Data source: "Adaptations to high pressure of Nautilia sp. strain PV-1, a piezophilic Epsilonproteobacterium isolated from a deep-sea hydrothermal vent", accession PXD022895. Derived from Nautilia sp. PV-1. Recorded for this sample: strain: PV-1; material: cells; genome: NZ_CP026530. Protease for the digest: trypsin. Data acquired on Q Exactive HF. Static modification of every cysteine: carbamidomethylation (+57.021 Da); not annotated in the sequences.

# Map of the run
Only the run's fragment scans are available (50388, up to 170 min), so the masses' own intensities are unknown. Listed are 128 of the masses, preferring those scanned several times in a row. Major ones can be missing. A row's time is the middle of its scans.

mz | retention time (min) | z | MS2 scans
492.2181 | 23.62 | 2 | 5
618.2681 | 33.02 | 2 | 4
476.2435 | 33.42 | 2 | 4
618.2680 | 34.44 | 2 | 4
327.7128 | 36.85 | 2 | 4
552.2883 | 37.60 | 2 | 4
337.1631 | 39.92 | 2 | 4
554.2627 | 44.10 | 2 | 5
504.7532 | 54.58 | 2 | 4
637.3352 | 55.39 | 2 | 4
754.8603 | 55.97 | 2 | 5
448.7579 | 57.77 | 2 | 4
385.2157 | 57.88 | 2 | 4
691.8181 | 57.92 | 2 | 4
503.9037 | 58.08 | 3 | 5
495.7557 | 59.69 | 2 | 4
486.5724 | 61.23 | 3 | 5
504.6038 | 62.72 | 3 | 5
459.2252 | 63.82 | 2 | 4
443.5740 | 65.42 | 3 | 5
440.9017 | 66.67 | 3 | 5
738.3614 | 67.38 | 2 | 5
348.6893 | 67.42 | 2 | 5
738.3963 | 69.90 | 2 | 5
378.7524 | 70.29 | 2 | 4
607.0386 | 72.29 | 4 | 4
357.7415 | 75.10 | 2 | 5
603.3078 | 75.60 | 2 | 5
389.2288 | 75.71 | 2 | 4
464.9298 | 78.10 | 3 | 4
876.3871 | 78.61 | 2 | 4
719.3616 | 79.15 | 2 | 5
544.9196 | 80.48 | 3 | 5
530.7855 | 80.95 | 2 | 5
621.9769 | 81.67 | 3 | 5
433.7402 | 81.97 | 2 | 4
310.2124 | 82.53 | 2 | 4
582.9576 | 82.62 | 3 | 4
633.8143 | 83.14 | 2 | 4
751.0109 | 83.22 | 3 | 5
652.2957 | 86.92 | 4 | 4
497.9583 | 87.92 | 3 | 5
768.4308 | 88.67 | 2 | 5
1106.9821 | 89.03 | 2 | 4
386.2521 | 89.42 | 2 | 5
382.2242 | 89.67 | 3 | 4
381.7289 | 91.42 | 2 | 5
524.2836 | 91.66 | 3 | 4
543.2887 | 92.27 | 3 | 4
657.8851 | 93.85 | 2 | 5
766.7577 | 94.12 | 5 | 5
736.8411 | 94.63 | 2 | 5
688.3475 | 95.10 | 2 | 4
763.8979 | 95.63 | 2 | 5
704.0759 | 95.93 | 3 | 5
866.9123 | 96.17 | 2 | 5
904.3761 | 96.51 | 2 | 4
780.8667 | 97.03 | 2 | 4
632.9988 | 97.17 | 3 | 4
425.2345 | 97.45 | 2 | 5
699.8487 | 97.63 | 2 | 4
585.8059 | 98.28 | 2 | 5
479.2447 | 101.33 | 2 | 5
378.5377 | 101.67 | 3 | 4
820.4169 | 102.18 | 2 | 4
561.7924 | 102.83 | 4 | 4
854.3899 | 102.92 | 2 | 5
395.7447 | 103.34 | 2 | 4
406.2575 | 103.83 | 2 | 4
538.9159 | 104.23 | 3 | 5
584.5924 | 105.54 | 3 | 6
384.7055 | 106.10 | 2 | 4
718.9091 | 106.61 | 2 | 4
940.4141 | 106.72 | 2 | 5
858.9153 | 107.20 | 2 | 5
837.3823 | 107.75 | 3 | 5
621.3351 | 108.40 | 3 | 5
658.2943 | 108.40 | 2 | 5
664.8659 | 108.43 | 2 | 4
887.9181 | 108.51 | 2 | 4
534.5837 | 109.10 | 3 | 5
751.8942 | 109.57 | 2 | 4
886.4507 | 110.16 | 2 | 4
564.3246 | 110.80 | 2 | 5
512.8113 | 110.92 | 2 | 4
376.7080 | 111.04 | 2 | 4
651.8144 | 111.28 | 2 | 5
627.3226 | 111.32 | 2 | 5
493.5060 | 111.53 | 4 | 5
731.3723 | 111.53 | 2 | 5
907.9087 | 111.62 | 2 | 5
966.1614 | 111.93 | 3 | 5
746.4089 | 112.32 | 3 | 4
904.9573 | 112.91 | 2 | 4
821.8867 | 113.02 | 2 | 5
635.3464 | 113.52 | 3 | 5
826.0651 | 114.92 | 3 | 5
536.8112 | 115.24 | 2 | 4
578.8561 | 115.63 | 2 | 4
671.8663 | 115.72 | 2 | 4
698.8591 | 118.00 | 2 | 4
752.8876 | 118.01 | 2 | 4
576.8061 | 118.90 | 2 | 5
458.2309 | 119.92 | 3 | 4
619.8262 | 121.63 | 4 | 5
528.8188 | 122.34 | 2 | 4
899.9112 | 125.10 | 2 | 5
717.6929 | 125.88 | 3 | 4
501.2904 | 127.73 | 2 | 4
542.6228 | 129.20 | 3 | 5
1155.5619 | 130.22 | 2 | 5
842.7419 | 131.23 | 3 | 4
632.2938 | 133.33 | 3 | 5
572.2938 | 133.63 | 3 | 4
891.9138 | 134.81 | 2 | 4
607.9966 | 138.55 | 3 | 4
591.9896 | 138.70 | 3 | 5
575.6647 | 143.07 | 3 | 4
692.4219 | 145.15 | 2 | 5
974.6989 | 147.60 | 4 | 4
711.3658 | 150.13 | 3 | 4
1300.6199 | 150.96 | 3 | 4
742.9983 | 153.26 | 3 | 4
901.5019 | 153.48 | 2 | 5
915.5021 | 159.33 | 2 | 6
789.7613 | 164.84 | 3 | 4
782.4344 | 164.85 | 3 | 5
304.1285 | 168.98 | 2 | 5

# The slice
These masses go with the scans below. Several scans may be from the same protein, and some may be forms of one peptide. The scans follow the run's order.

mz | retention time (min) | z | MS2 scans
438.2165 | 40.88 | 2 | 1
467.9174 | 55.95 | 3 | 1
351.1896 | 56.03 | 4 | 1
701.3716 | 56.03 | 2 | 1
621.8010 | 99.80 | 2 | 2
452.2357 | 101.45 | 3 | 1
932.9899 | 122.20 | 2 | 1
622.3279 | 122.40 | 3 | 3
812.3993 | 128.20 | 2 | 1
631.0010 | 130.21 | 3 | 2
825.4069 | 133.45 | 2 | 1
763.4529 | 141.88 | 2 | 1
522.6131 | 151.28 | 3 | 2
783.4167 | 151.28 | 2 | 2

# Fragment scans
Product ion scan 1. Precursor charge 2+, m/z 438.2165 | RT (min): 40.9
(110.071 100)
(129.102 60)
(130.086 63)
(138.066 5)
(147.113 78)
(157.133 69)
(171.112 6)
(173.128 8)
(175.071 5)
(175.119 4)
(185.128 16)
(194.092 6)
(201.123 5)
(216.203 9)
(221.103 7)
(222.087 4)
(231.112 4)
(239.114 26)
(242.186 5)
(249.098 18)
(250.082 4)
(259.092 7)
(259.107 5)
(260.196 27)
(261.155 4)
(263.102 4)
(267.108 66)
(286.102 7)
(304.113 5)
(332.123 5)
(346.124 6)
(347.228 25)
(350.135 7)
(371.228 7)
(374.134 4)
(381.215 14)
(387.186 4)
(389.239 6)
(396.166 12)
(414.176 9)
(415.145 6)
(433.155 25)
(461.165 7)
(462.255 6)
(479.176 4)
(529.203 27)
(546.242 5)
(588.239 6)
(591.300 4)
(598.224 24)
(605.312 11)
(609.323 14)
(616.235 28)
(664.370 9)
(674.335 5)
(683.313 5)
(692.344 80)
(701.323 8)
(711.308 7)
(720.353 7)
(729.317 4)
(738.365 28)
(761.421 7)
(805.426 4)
Putative IDs:
1) HEFDSLK, very high
Protein: DNA-directed RNA polymerase subunit alpha (rpoA, B9L6T7, Nautilia profundicola)
Identified fragments: immonium H at 110.071 | y1-H2O at 129.102 | y1-NH3 at 130.086 | y1 at 147.113 | SL-CO internal at 173.128 | SL internal at 201.123 | a2 at 239.114 | y2-H2O at 242.186 | b2-H2O at 249.098 | y2 at 260.196 | FD internal at 263.102 | b2 at 267.108 | FDS-H2O internal at 332.123 | y3 at 347.228 | FDS internal at 350.135 | b3-H2O at 396.166 | b3 at 414.176 | y4 at 462.255 | EFDS internal at 479.176 | b4 at 529.203 | a5 at 588.239 | b5-H2O at 598.224 | y5 at 609.323 | b5 at 616.235 | a6 at 701.323 | b6-H2O at 711.308 | y6-H2O at 720.353 | b6 at 729.317 | y6 at 738.365

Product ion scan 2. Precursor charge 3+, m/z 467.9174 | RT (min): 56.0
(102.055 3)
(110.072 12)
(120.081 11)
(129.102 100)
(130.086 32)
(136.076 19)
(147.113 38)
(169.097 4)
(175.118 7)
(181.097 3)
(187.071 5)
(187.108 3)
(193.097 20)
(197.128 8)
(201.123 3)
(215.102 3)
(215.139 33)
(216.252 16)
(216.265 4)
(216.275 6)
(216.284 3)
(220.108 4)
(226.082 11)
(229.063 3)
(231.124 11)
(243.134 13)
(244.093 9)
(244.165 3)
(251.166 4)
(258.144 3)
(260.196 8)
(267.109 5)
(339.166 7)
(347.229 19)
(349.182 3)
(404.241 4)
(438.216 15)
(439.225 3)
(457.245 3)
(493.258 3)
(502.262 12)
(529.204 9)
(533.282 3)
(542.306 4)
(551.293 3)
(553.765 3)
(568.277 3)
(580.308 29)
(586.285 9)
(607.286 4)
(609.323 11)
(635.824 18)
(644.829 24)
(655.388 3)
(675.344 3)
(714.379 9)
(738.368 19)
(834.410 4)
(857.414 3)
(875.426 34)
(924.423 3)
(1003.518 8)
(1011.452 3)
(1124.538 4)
Relative to scan 1, the neutral mass is about 526.31 Da heavier. The peaks in common include that scan's y1, y2, y3, y5 and y6.
Putative IDs:
1) IEGVKHEFDSLK, very high
Protein: DNA-directed RNA polymerase subunit alpha (rpoA, B9L6T7, Nautilia profundicola)
Identified fragments: immonium E at 102.055 | immonium H at 110.072 | immonium F at 120.081 | y1-H2O at 129.102 | y1-NH3 at 130.086 | y1 at 147.113 | EG internal at 187.071 | SL internal at 201.123 | a2 at 215.139 | b2 at 243.134 | y2 at 260.196 | HE internal at 267.109 | y3 at 347.229 | y7 2+ at 438.216 | y8-H2O 2+ at 493.258 | y8 2+ at 502.262 | HEFD internal at 529.204 | y10 2+ at 580.308 | y5 at 609.323 | y11-H2O 2+ at 635.824 | y11 2+ at 644.829 | y6 at 738.368 | y7-H2O at 857.414 | y7 at 875.426 | y8 at 1003.518 | b10-H2O at 1124.538

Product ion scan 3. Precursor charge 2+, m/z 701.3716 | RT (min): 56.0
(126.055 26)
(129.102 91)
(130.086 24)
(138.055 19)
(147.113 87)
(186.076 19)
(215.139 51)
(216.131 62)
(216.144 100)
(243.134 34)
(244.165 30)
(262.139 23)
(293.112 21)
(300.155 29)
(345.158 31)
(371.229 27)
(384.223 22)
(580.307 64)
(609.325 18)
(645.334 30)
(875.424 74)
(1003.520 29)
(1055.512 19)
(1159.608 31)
The same neutral mass as scan 2, at another charge and at about the same time. Recurring here: scan 2's b2, y1, y5, y7, y8 and y10 2+.
Putative IDs:
1) IEGVKHEFDSLK, very high
Protein: DNA-directed RNA polymerase subunit alpha (rpoA, B9L6T7, Nautilia profundicola)
Identified fragments: y1-H2O at 129.102 | y1-NH3 at 130.086 | y1 at 147.113 | a2 at 215.139 | b2 at 243.134 | b3 at 300.155 | y10 2+ at 580.307 | y5 at 609.325 | y7 at 875.424 | y8 at 1003.520 | b9 at 1055.512 | y10 at 1159.608

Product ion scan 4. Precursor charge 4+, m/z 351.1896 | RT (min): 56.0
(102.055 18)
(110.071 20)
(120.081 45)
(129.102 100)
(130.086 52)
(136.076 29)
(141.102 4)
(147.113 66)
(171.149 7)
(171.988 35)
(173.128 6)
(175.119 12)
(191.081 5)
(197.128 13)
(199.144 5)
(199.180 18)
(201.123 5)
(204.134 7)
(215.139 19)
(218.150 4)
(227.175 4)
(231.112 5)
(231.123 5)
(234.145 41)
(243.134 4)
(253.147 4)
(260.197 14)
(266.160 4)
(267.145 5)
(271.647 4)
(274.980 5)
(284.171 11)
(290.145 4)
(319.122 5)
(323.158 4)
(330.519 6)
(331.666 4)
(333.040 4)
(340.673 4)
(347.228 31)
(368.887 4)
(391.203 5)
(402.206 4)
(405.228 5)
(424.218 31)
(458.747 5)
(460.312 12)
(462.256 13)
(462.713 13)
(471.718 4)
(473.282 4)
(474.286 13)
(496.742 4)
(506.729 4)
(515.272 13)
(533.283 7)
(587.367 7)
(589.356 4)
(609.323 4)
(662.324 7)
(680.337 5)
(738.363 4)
The same neutral mass as scan 3, in a different charge state and at about the same time. Shared peaks include that scan's b2, y1 and y5.
Putative IDs:
1) IEGVKHEFDSLK, very high
Protein: DNA-directed RNA polymerase subunit alpha (rpoA, B9L6T7, Nautilia profundicola)
Identified fragments: immonium E at 102.055 | immonium H at 110.071 | immonium F at 120.081 | y1-H2O at 129.102 | y1-NH3 at 130.086 | y1 at 147.113 | a2 at 215.139 | b2 at 243.134 | y2 at 260.197 | y3 at 347.228 | y4 at 462.256 | y5 at 609.323 | y6 at 738.363

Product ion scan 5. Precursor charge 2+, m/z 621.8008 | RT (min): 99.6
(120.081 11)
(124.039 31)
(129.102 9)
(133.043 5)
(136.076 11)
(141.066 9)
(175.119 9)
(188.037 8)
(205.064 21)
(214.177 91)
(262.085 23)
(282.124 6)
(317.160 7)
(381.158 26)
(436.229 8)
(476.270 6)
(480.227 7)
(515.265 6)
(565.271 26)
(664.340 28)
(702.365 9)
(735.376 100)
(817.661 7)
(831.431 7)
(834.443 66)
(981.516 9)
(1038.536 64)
Putative IDs:
1) GM[Oxidation]GFVAVENFR, very high
Protein: DNA-directed RNA polymerase subunit alpha (rpoA, B9L6T7, Nautilia profundicola)
Identified fragments: immonium F at 120.081 | b2-CH4SO at 141.066 | y1 at 175.119 | b2 at 205.064 | b3 at 262.085 | y3 at 436.229 | y4 at 565.271 | y5 at 664.340 | y6 at 735.376 | y7 at 834.443 | y8 at 981.516 | y9 at 1038.536

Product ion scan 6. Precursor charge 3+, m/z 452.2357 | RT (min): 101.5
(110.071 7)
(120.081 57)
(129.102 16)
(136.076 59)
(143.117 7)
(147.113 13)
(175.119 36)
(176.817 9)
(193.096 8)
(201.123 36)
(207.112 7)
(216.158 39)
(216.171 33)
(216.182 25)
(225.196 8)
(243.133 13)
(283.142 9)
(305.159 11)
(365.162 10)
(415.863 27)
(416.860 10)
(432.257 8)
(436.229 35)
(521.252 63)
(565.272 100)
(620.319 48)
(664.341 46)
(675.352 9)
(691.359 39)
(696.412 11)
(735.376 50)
Compared with scan 5, this peptide measures about 112.10 Da heavier. Shared peaks include scan 5's y1, y3, y4, y5 and y6.
Putative IDs:
1) KGMGFVAVENFR, very high
Protein: DNA-directed RNA polymerase subunit alpha (rpoA, B9L6T7, Nautilia profundicola)
Identified fragments: immonium F at 120.081 | y1 at 175.119 | y4 2+ at 283.142 | y2-NH3 at 305.159 | y3 at 436.229 | b5 at 521.252 | y4 at 565.272 | b6 at 620.319 | y5 at 664.341 | b7 at 691.359 | y6 at 735.376

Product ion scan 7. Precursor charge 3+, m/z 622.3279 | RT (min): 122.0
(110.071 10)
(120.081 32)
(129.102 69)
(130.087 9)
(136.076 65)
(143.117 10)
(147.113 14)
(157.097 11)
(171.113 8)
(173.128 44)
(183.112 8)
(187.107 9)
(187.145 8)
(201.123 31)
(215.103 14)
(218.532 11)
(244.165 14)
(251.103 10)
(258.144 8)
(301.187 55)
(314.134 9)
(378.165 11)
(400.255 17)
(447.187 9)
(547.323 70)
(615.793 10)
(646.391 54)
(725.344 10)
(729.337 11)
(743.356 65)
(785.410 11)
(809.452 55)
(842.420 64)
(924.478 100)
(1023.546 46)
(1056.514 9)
Putative IDs:
1) IKEGDEAVVDYVFVGPK, very high
Protein: DNA-directed RNA polymerase subunit alpha (rpoA, B9L6T7, Nautilia profundicola)
Identified fragments: immonium F at 120.081 | y1-H2O at 129.102 | y1-NH3 at 130.087 | immonium Y at 136.076 | AV-CO internal at 143.117 | y1 at 147.113 | VG internal at 157.097 | AV internal at 171.113 | VD-CO internal at 187.107 | VD internal at 215.103 | y2 at 244.165 | KE internal at 258.144 | y3 at 301.187 | VDY internal at 378.165 | y4 at 400.255 | y5 at 547.323 | y6 at 646.391 | b7-H2O at 725.344 | b7 at 743.356 | y7 at 809.452 | b8 at 842.420 | y8 at 924.478 | y9 at 1023.546 | b10 at 1056.514

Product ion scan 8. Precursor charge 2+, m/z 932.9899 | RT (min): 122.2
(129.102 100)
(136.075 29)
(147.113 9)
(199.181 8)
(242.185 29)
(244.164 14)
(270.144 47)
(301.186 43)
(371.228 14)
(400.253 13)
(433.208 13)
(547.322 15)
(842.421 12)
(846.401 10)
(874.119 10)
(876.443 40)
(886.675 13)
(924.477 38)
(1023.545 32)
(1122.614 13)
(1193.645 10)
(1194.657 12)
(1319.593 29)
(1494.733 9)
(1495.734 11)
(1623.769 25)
The same neutral mass as scan 7, in a different charge state and at about the same time. Recurring here: that scan's b8, y1, y2, y3, y4, y5, y8 and y9.
Putative IDs:
1) IKEGDEAVVDYVFVGPK, very high
Protein: DNA-directed RNA polymerase subunit alpha (rpoA, B9L6T7, Nautilia profundicola)
Identified fragments: y1-H2O at 129.102 | immonium Y at 136.075 | y1 at 147.113 | b2 at 242.185 | y2 at 244.164 | y3 at 301.186 | b3 at 371.228 | y4 at 400.253 | y5 at 547.322 | b8 at 842.421 | y16 2+ at 876.443 | y8 at 924.477 | y9 at 1023.545 | y10 at 1122.614 | y11 at 1193.645 | y11 13C at 1194.657 | y14 at 1494.733 | y14 13C at 1495.734 | y15 at 1623.769

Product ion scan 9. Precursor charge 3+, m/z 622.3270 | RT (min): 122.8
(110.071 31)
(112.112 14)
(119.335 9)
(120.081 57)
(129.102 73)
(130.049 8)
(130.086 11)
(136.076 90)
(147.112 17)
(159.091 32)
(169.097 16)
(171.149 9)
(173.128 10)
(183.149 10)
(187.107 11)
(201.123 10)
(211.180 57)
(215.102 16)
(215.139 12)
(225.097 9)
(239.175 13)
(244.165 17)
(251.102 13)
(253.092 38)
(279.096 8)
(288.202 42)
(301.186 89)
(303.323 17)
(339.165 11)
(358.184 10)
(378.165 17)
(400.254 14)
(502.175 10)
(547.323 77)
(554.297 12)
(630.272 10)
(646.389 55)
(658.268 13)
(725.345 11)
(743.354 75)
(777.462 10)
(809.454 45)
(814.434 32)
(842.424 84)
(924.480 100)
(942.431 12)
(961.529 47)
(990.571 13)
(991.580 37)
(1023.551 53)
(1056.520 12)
The same precursor as scan 7. Shared peaks include scan 7's y2, y3, y4, y5, y6, y7, y8 and y9.
Putative IDs:
1) IKEGDEAVVDYVFVGPK, very high
Protein: DNA-directed RNA polymerase subunit alpha (rpoA, B9L6T7, Nautilia profundicola)
Identified fragments: immonium F at 120.081 | y1-H2O at 129.102 | y1-NH3 at 130.086 | immonium Y at 136.076 | y1 at 147.112 | VD-CO internal at 187.107 | VD internal at 215.102 | y2 at 244.165 | DY-CO internal at 251.102 | DY internal at 279.096 | y3 at 301.186 | VDY internal at 378.165 | y4 at 400.254 | y5 at 547.323 | y6 at 646.389 | b7-H2O at 725.345 | b7 at 743.354 | y7 at 809.454 | a8 at 814.434 | b8 at 842.424 | y8 at 924.480 | y9 at 1023.551 | b10 at 1056.520

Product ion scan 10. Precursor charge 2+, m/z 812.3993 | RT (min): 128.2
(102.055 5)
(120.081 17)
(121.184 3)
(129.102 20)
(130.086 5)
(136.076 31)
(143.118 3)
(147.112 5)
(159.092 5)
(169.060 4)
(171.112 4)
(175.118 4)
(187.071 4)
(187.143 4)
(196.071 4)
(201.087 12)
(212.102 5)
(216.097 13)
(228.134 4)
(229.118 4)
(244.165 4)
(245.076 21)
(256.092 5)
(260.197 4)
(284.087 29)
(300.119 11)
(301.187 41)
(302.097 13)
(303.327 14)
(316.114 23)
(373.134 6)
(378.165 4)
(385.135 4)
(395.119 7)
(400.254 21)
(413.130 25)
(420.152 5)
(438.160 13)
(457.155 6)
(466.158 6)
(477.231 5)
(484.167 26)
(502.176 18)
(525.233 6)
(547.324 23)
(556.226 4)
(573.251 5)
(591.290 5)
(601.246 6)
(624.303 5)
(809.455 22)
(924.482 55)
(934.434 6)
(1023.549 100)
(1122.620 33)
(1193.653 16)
Compared with scan 9, the neutral mass is about 241.18 Da lighter. Shared peaks include scan 9's y1, y2, y3, y4, y5, y7, y8 and y9. Moved by the same mass: that scan's b7 to 502.176 (b5 here), b8 to 601.246 (b6 here).
Putative IDs:
1) EGDEAVVDYVFVGPK, very high
Protein: DNA-directed RNA polymerase subunit alpha (rpoA, B9L6T7, Nautilia profundicola)
Identified fragments: a1 at 102.055 | immonium F at 120.081 | y1-H2O at 129.102 | y1-NH3 at 130.086 | immonium Y at 136.076 | AV-CO internal at 143.118 | y1 at 147.112 | b2-H2O at 169.060 | AV internal at 171.112 | b2 at 187.071 | EA internal at 201.087 | y2 at 244.165 | DE internal at 245.076 | b3-H2O at 284.087 | y3 at 301.187 | b3 at 302.097 | DEA internal at 316.114 | GDEA internal at 373.134 | VDY internal at 378.165 | y4 at 400.254 | b4-H2O at 413.130 | VVDY internal at 477.231 | b5-H2O at 484.167 | b5 at 502.176 | DYVF internal at 525.233 | y5 at 547.324 | a6 at 573.251 | b6 at 601.246 | y7 at 809.455 | y8 at 924.482 | y9 at 1023.549 | y10 at 1122.620 | y11 at 1193.653

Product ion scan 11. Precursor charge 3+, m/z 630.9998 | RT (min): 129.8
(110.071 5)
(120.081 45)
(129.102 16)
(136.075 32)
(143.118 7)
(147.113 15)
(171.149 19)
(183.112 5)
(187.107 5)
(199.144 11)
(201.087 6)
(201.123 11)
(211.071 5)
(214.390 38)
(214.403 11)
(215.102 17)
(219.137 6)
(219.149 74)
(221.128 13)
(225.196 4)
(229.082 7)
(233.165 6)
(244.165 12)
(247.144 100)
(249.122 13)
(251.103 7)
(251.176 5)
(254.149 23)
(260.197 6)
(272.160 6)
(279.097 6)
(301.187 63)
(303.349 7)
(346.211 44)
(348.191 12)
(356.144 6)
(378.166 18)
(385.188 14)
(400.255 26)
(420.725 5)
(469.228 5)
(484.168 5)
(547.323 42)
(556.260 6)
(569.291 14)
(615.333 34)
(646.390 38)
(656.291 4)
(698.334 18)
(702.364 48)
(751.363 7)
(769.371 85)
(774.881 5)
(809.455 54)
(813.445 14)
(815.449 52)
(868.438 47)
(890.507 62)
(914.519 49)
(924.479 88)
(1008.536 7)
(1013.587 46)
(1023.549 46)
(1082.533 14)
Relative to scan 8, the neutral mass is about 26.01 Da heavier. The peaks in common include that scan's y1, y2, y3, y4, y5, y8 and y9. Shifted by that mass: scan 8's b8 to 868.438.
Putative IDs:
1) [Delta:H(2)C(2)]-IKEGDEAVVDYVFVGPK, moderate
Protein: DNA-directed RNA polymerase subunit alpha (rpoA, B9L6T7, Nautilia profundicola), if the peptide is right
Identified fragments: immonium F at 120.081 | y1-H2O at 129.102 | immonium Y at 136.075 | y1 at 147.113 | VV-CO internal at 171.149 | VD-CO internal at 187.107 | VV internal at 199.144 | EA internal at 201.087 | VD internal at 215.102 | VF-CO internal at 219.149 | y2 at 244.165 | VF internal at 247.144 | DY-CO internal at 251.103 | b2-NH3 at 251.176 | VGP internal at 254.149 | DY internal at 279.097 | y3 at 301.187 | VFV internal at 346.211 | VDY internal at 378.166 | b7 2+ at 385.188 | y4 at 400.255 | y5 at 547.323 | b5 at 569.291 | y6 at 646.390 | b6 at 698.334 | b7-H2O at 751.363 | b7 at 769.371 | y7 at 809.455 | b8 at 868.438 | y8 at 924.479 | y9 at 1023.549 | b10 at 1082.533

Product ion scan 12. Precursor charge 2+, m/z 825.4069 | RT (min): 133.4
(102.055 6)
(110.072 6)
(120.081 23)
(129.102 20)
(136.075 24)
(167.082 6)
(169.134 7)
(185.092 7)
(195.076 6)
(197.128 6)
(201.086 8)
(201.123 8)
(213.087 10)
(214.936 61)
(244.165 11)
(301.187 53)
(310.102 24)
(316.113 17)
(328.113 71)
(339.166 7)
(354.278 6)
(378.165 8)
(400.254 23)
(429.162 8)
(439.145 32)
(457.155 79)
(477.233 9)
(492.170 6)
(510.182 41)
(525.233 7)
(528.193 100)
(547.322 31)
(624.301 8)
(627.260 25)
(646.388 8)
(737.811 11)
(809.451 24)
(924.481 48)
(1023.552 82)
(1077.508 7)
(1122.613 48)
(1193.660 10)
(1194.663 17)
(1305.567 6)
Compared with scan 10, this peptide measures about 26.02 Da heavier. Recurring here: scan 10's y3, y4, y5, y7, y8, y9, y10 and y11. Moved by the same mass: that scan's b2 to 213.087, b3 to 328.113, b5 to 528.193, b6 to 627.260.
Putative IDs:
1) [Delta:H(2)C(2)]-EGDEAVVDYVFVGPK, moderate
Protein: DNA-directed RNA polymerase subunit alpha (rpoA, B9L6T7, Nautilia profundicola), if the peptide is right
Identified fragments: immonium E at 102.055 | immonium F at 120.081 | y1-H2O at 129.102 | immonium Y at 136.075 | a2 at 185.092 | b2-H2O at 195.076 | EA internal at 201.086 | b2 at 213.087 | y2 at 244.165 | y3 at 301.187 | b3-H2O at 310.102 | DEA internal at 316.113 | b3 at 328.113 | VDY internal at 378.165 | y4 at 400.254 | a4 at 429.162 | b4-H2O at 439.145 | b4 at 457.155 | VVDY internal at 477.233 | b5-H2O at 510.182 | DYVF internal at 525.233 | b5 at 528.193 | y5 at 547.322 | b6 at 627.260 | y6 at 646.388 | y7 at 809.451 | y8 at 924.481 | y9 at 1023.552 | y10 at 1122.613 | y11 at 1193.660

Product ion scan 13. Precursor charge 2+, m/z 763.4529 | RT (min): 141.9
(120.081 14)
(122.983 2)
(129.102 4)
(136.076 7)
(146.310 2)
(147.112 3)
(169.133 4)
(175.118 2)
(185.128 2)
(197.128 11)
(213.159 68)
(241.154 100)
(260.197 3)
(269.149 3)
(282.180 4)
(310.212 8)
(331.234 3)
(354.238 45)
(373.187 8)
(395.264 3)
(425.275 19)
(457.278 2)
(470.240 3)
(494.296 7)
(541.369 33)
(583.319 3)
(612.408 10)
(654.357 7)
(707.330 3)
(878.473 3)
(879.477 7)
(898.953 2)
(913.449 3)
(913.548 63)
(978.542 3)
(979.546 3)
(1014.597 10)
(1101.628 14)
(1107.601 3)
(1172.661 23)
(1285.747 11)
Putative IDs:
1) [Delta:H(2)C(2)]-TLIASTPGFAPIALK, high
Protein: DNA-directed RNA polymerase subunit alpha (rpoA, B9L6T7, Nautilia profundicola)
Identified fragments: immonium F at 120.081 | y1-H2O at 129.102 | y1 at 147.112 | IA internal at 185.128 | a2 at 213.159 | b2 at 241.154 | y2 at 260.197 | API internal at 282.180 | y3 at 331.234 | b3 at 354.238 | PGFA internal at 373.187 | PIAL internal at 395.264 | b4 at 425.275 | y9 2+ at 457.278 | PGFAP internal at 470.240 | b5-H2O at 494.296 | y5 at 541.369 | PGFAPI internal at 583.319 | y6 at 612.408 | y9 at 913.548 | y10 at 1014.597 | y11 at 1101.628 | y12 at 1172.661 | y13 at 1285.747

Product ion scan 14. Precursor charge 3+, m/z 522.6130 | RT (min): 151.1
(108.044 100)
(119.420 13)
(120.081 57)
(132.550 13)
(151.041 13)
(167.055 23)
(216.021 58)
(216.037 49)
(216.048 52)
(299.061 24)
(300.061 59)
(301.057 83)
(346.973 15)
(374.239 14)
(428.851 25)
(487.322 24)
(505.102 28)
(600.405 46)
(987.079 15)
Putative IDs:
1) GM[Oxidation]LEDVASFIINLK, low
Protein: DNA-directed RNA polymerase subunit alpha (rpoA, B9L6T7, Nautilia profundicola), if the peptide is right
Identified fragments: immonium F at 120.081 | y3 at 374.239 | y4 at 487.322 | y5 at 600.405

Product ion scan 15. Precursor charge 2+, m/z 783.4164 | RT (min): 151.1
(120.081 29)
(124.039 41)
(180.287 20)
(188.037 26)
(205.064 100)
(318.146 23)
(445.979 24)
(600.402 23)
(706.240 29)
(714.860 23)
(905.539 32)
Putative IDs:
1) GM[Oxidation]LEDVASFIINLK, high
Protein: DNA-directed RNA polymerase subunit alpha (rpoA, B9L6T7, Nautilia profundicola)
Identified fragments: immonium F at 120.081 | b2 at 205.064 | b3 at 318.146 | y5 at 600.402 | y8 at 905.539

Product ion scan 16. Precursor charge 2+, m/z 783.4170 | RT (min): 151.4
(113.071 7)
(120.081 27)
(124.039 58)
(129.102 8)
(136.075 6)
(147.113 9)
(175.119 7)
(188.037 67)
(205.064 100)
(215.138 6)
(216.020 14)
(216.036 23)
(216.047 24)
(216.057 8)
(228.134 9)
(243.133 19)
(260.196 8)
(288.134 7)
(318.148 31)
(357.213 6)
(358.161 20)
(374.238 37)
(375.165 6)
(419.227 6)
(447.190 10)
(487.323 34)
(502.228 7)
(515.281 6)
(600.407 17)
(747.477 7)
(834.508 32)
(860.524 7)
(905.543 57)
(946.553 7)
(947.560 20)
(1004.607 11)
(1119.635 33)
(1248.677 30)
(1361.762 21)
The same precursor as scan 15 and at about the same time. The peaks in common include that scan's b2, b3, y5 and y8.
Putative IDs:
1) GM[Oxidation]LEDVASFIINLK, very high
Protein: DNA-directed RNA polymerase subunit alpha (rpoA, B9L6T7, Nautilia profundicola)
Identified fragments: immonium F at 120.081 | y1-H2O at 129.102 | y1 at 147.113 | b2 at 205.064 | LE-CO internal at 215.138 | IN internal at 228.134 | LE internal at 243.133 | y2 at 260.196 | b3 at 318.148 | y3-NH3 at 357.213 | LED internal at 358.161 | y3 at 374.238 | ASFI internal at 419.227 | b4 at 447.190 | y4 at 487.323 | y5 at 600.407 | y6 at 747.477 | y7 at 834.508 | y8 at 905.543 | y9 at 1004.607 | y10 at 1119.635 | y11 at 1248.677 | y12 at 1361.762

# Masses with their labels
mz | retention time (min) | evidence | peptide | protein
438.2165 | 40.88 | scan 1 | HEFDSLK | rpoA
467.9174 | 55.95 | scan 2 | IEGVKHEFDSLK | rpoA
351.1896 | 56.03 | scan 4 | IEGVKHEFDSLK | rpoA
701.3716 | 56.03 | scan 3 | IEGVKHEFDSLK | rpoA
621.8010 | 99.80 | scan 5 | GM[Oxidation]GFVAVENFR | rpoA
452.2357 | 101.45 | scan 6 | KGMGFVAVENFR | rpoA
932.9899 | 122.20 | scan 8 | IKEGDEAVVDYVFVGPK | rpoA
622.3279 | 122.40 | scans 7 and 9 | IKEGDEAVVDYVFVGPK | rpoA
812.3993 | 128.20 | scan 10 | EGDEAVVDYVFVGPK | rpoA
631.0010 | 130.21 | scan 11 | [Delta:H(2)C(2)]-IKEGDEAVVDYVFVGPK (uncertain) | rpoA, if the peptide is right
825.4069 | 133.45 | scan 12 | [Delta:H(2)C(2)]-EGDEAVVDYVFVGPK (uncertain) | rpoA, if the peptide is right
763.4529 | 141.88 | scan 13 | [Delta:H(2)C(2)]-TLIASTPGFAPIALK | rpoA
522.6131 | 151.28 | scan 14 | GM[Oxidation]LEDVASFIINLK (uncertain) | rpoA, if the peptide is right
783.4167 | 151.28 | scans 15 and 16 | GM[Oxidation]LEDVASFIINLK | rpoA

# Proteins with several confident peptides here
- Scans 1, 2, 3, 4, 5, 6, 7, 8, 9, 10, 13, 15 and 16: 8 peptides of DNA-directed RNA polymerase subunit alpha (rpoA, B9L6T7, Nautilia profundicola). These scans cover residues 45-85, 91-107 and 145-156 of its 330 residues. Scans 11, 12 and 14 may belong here too.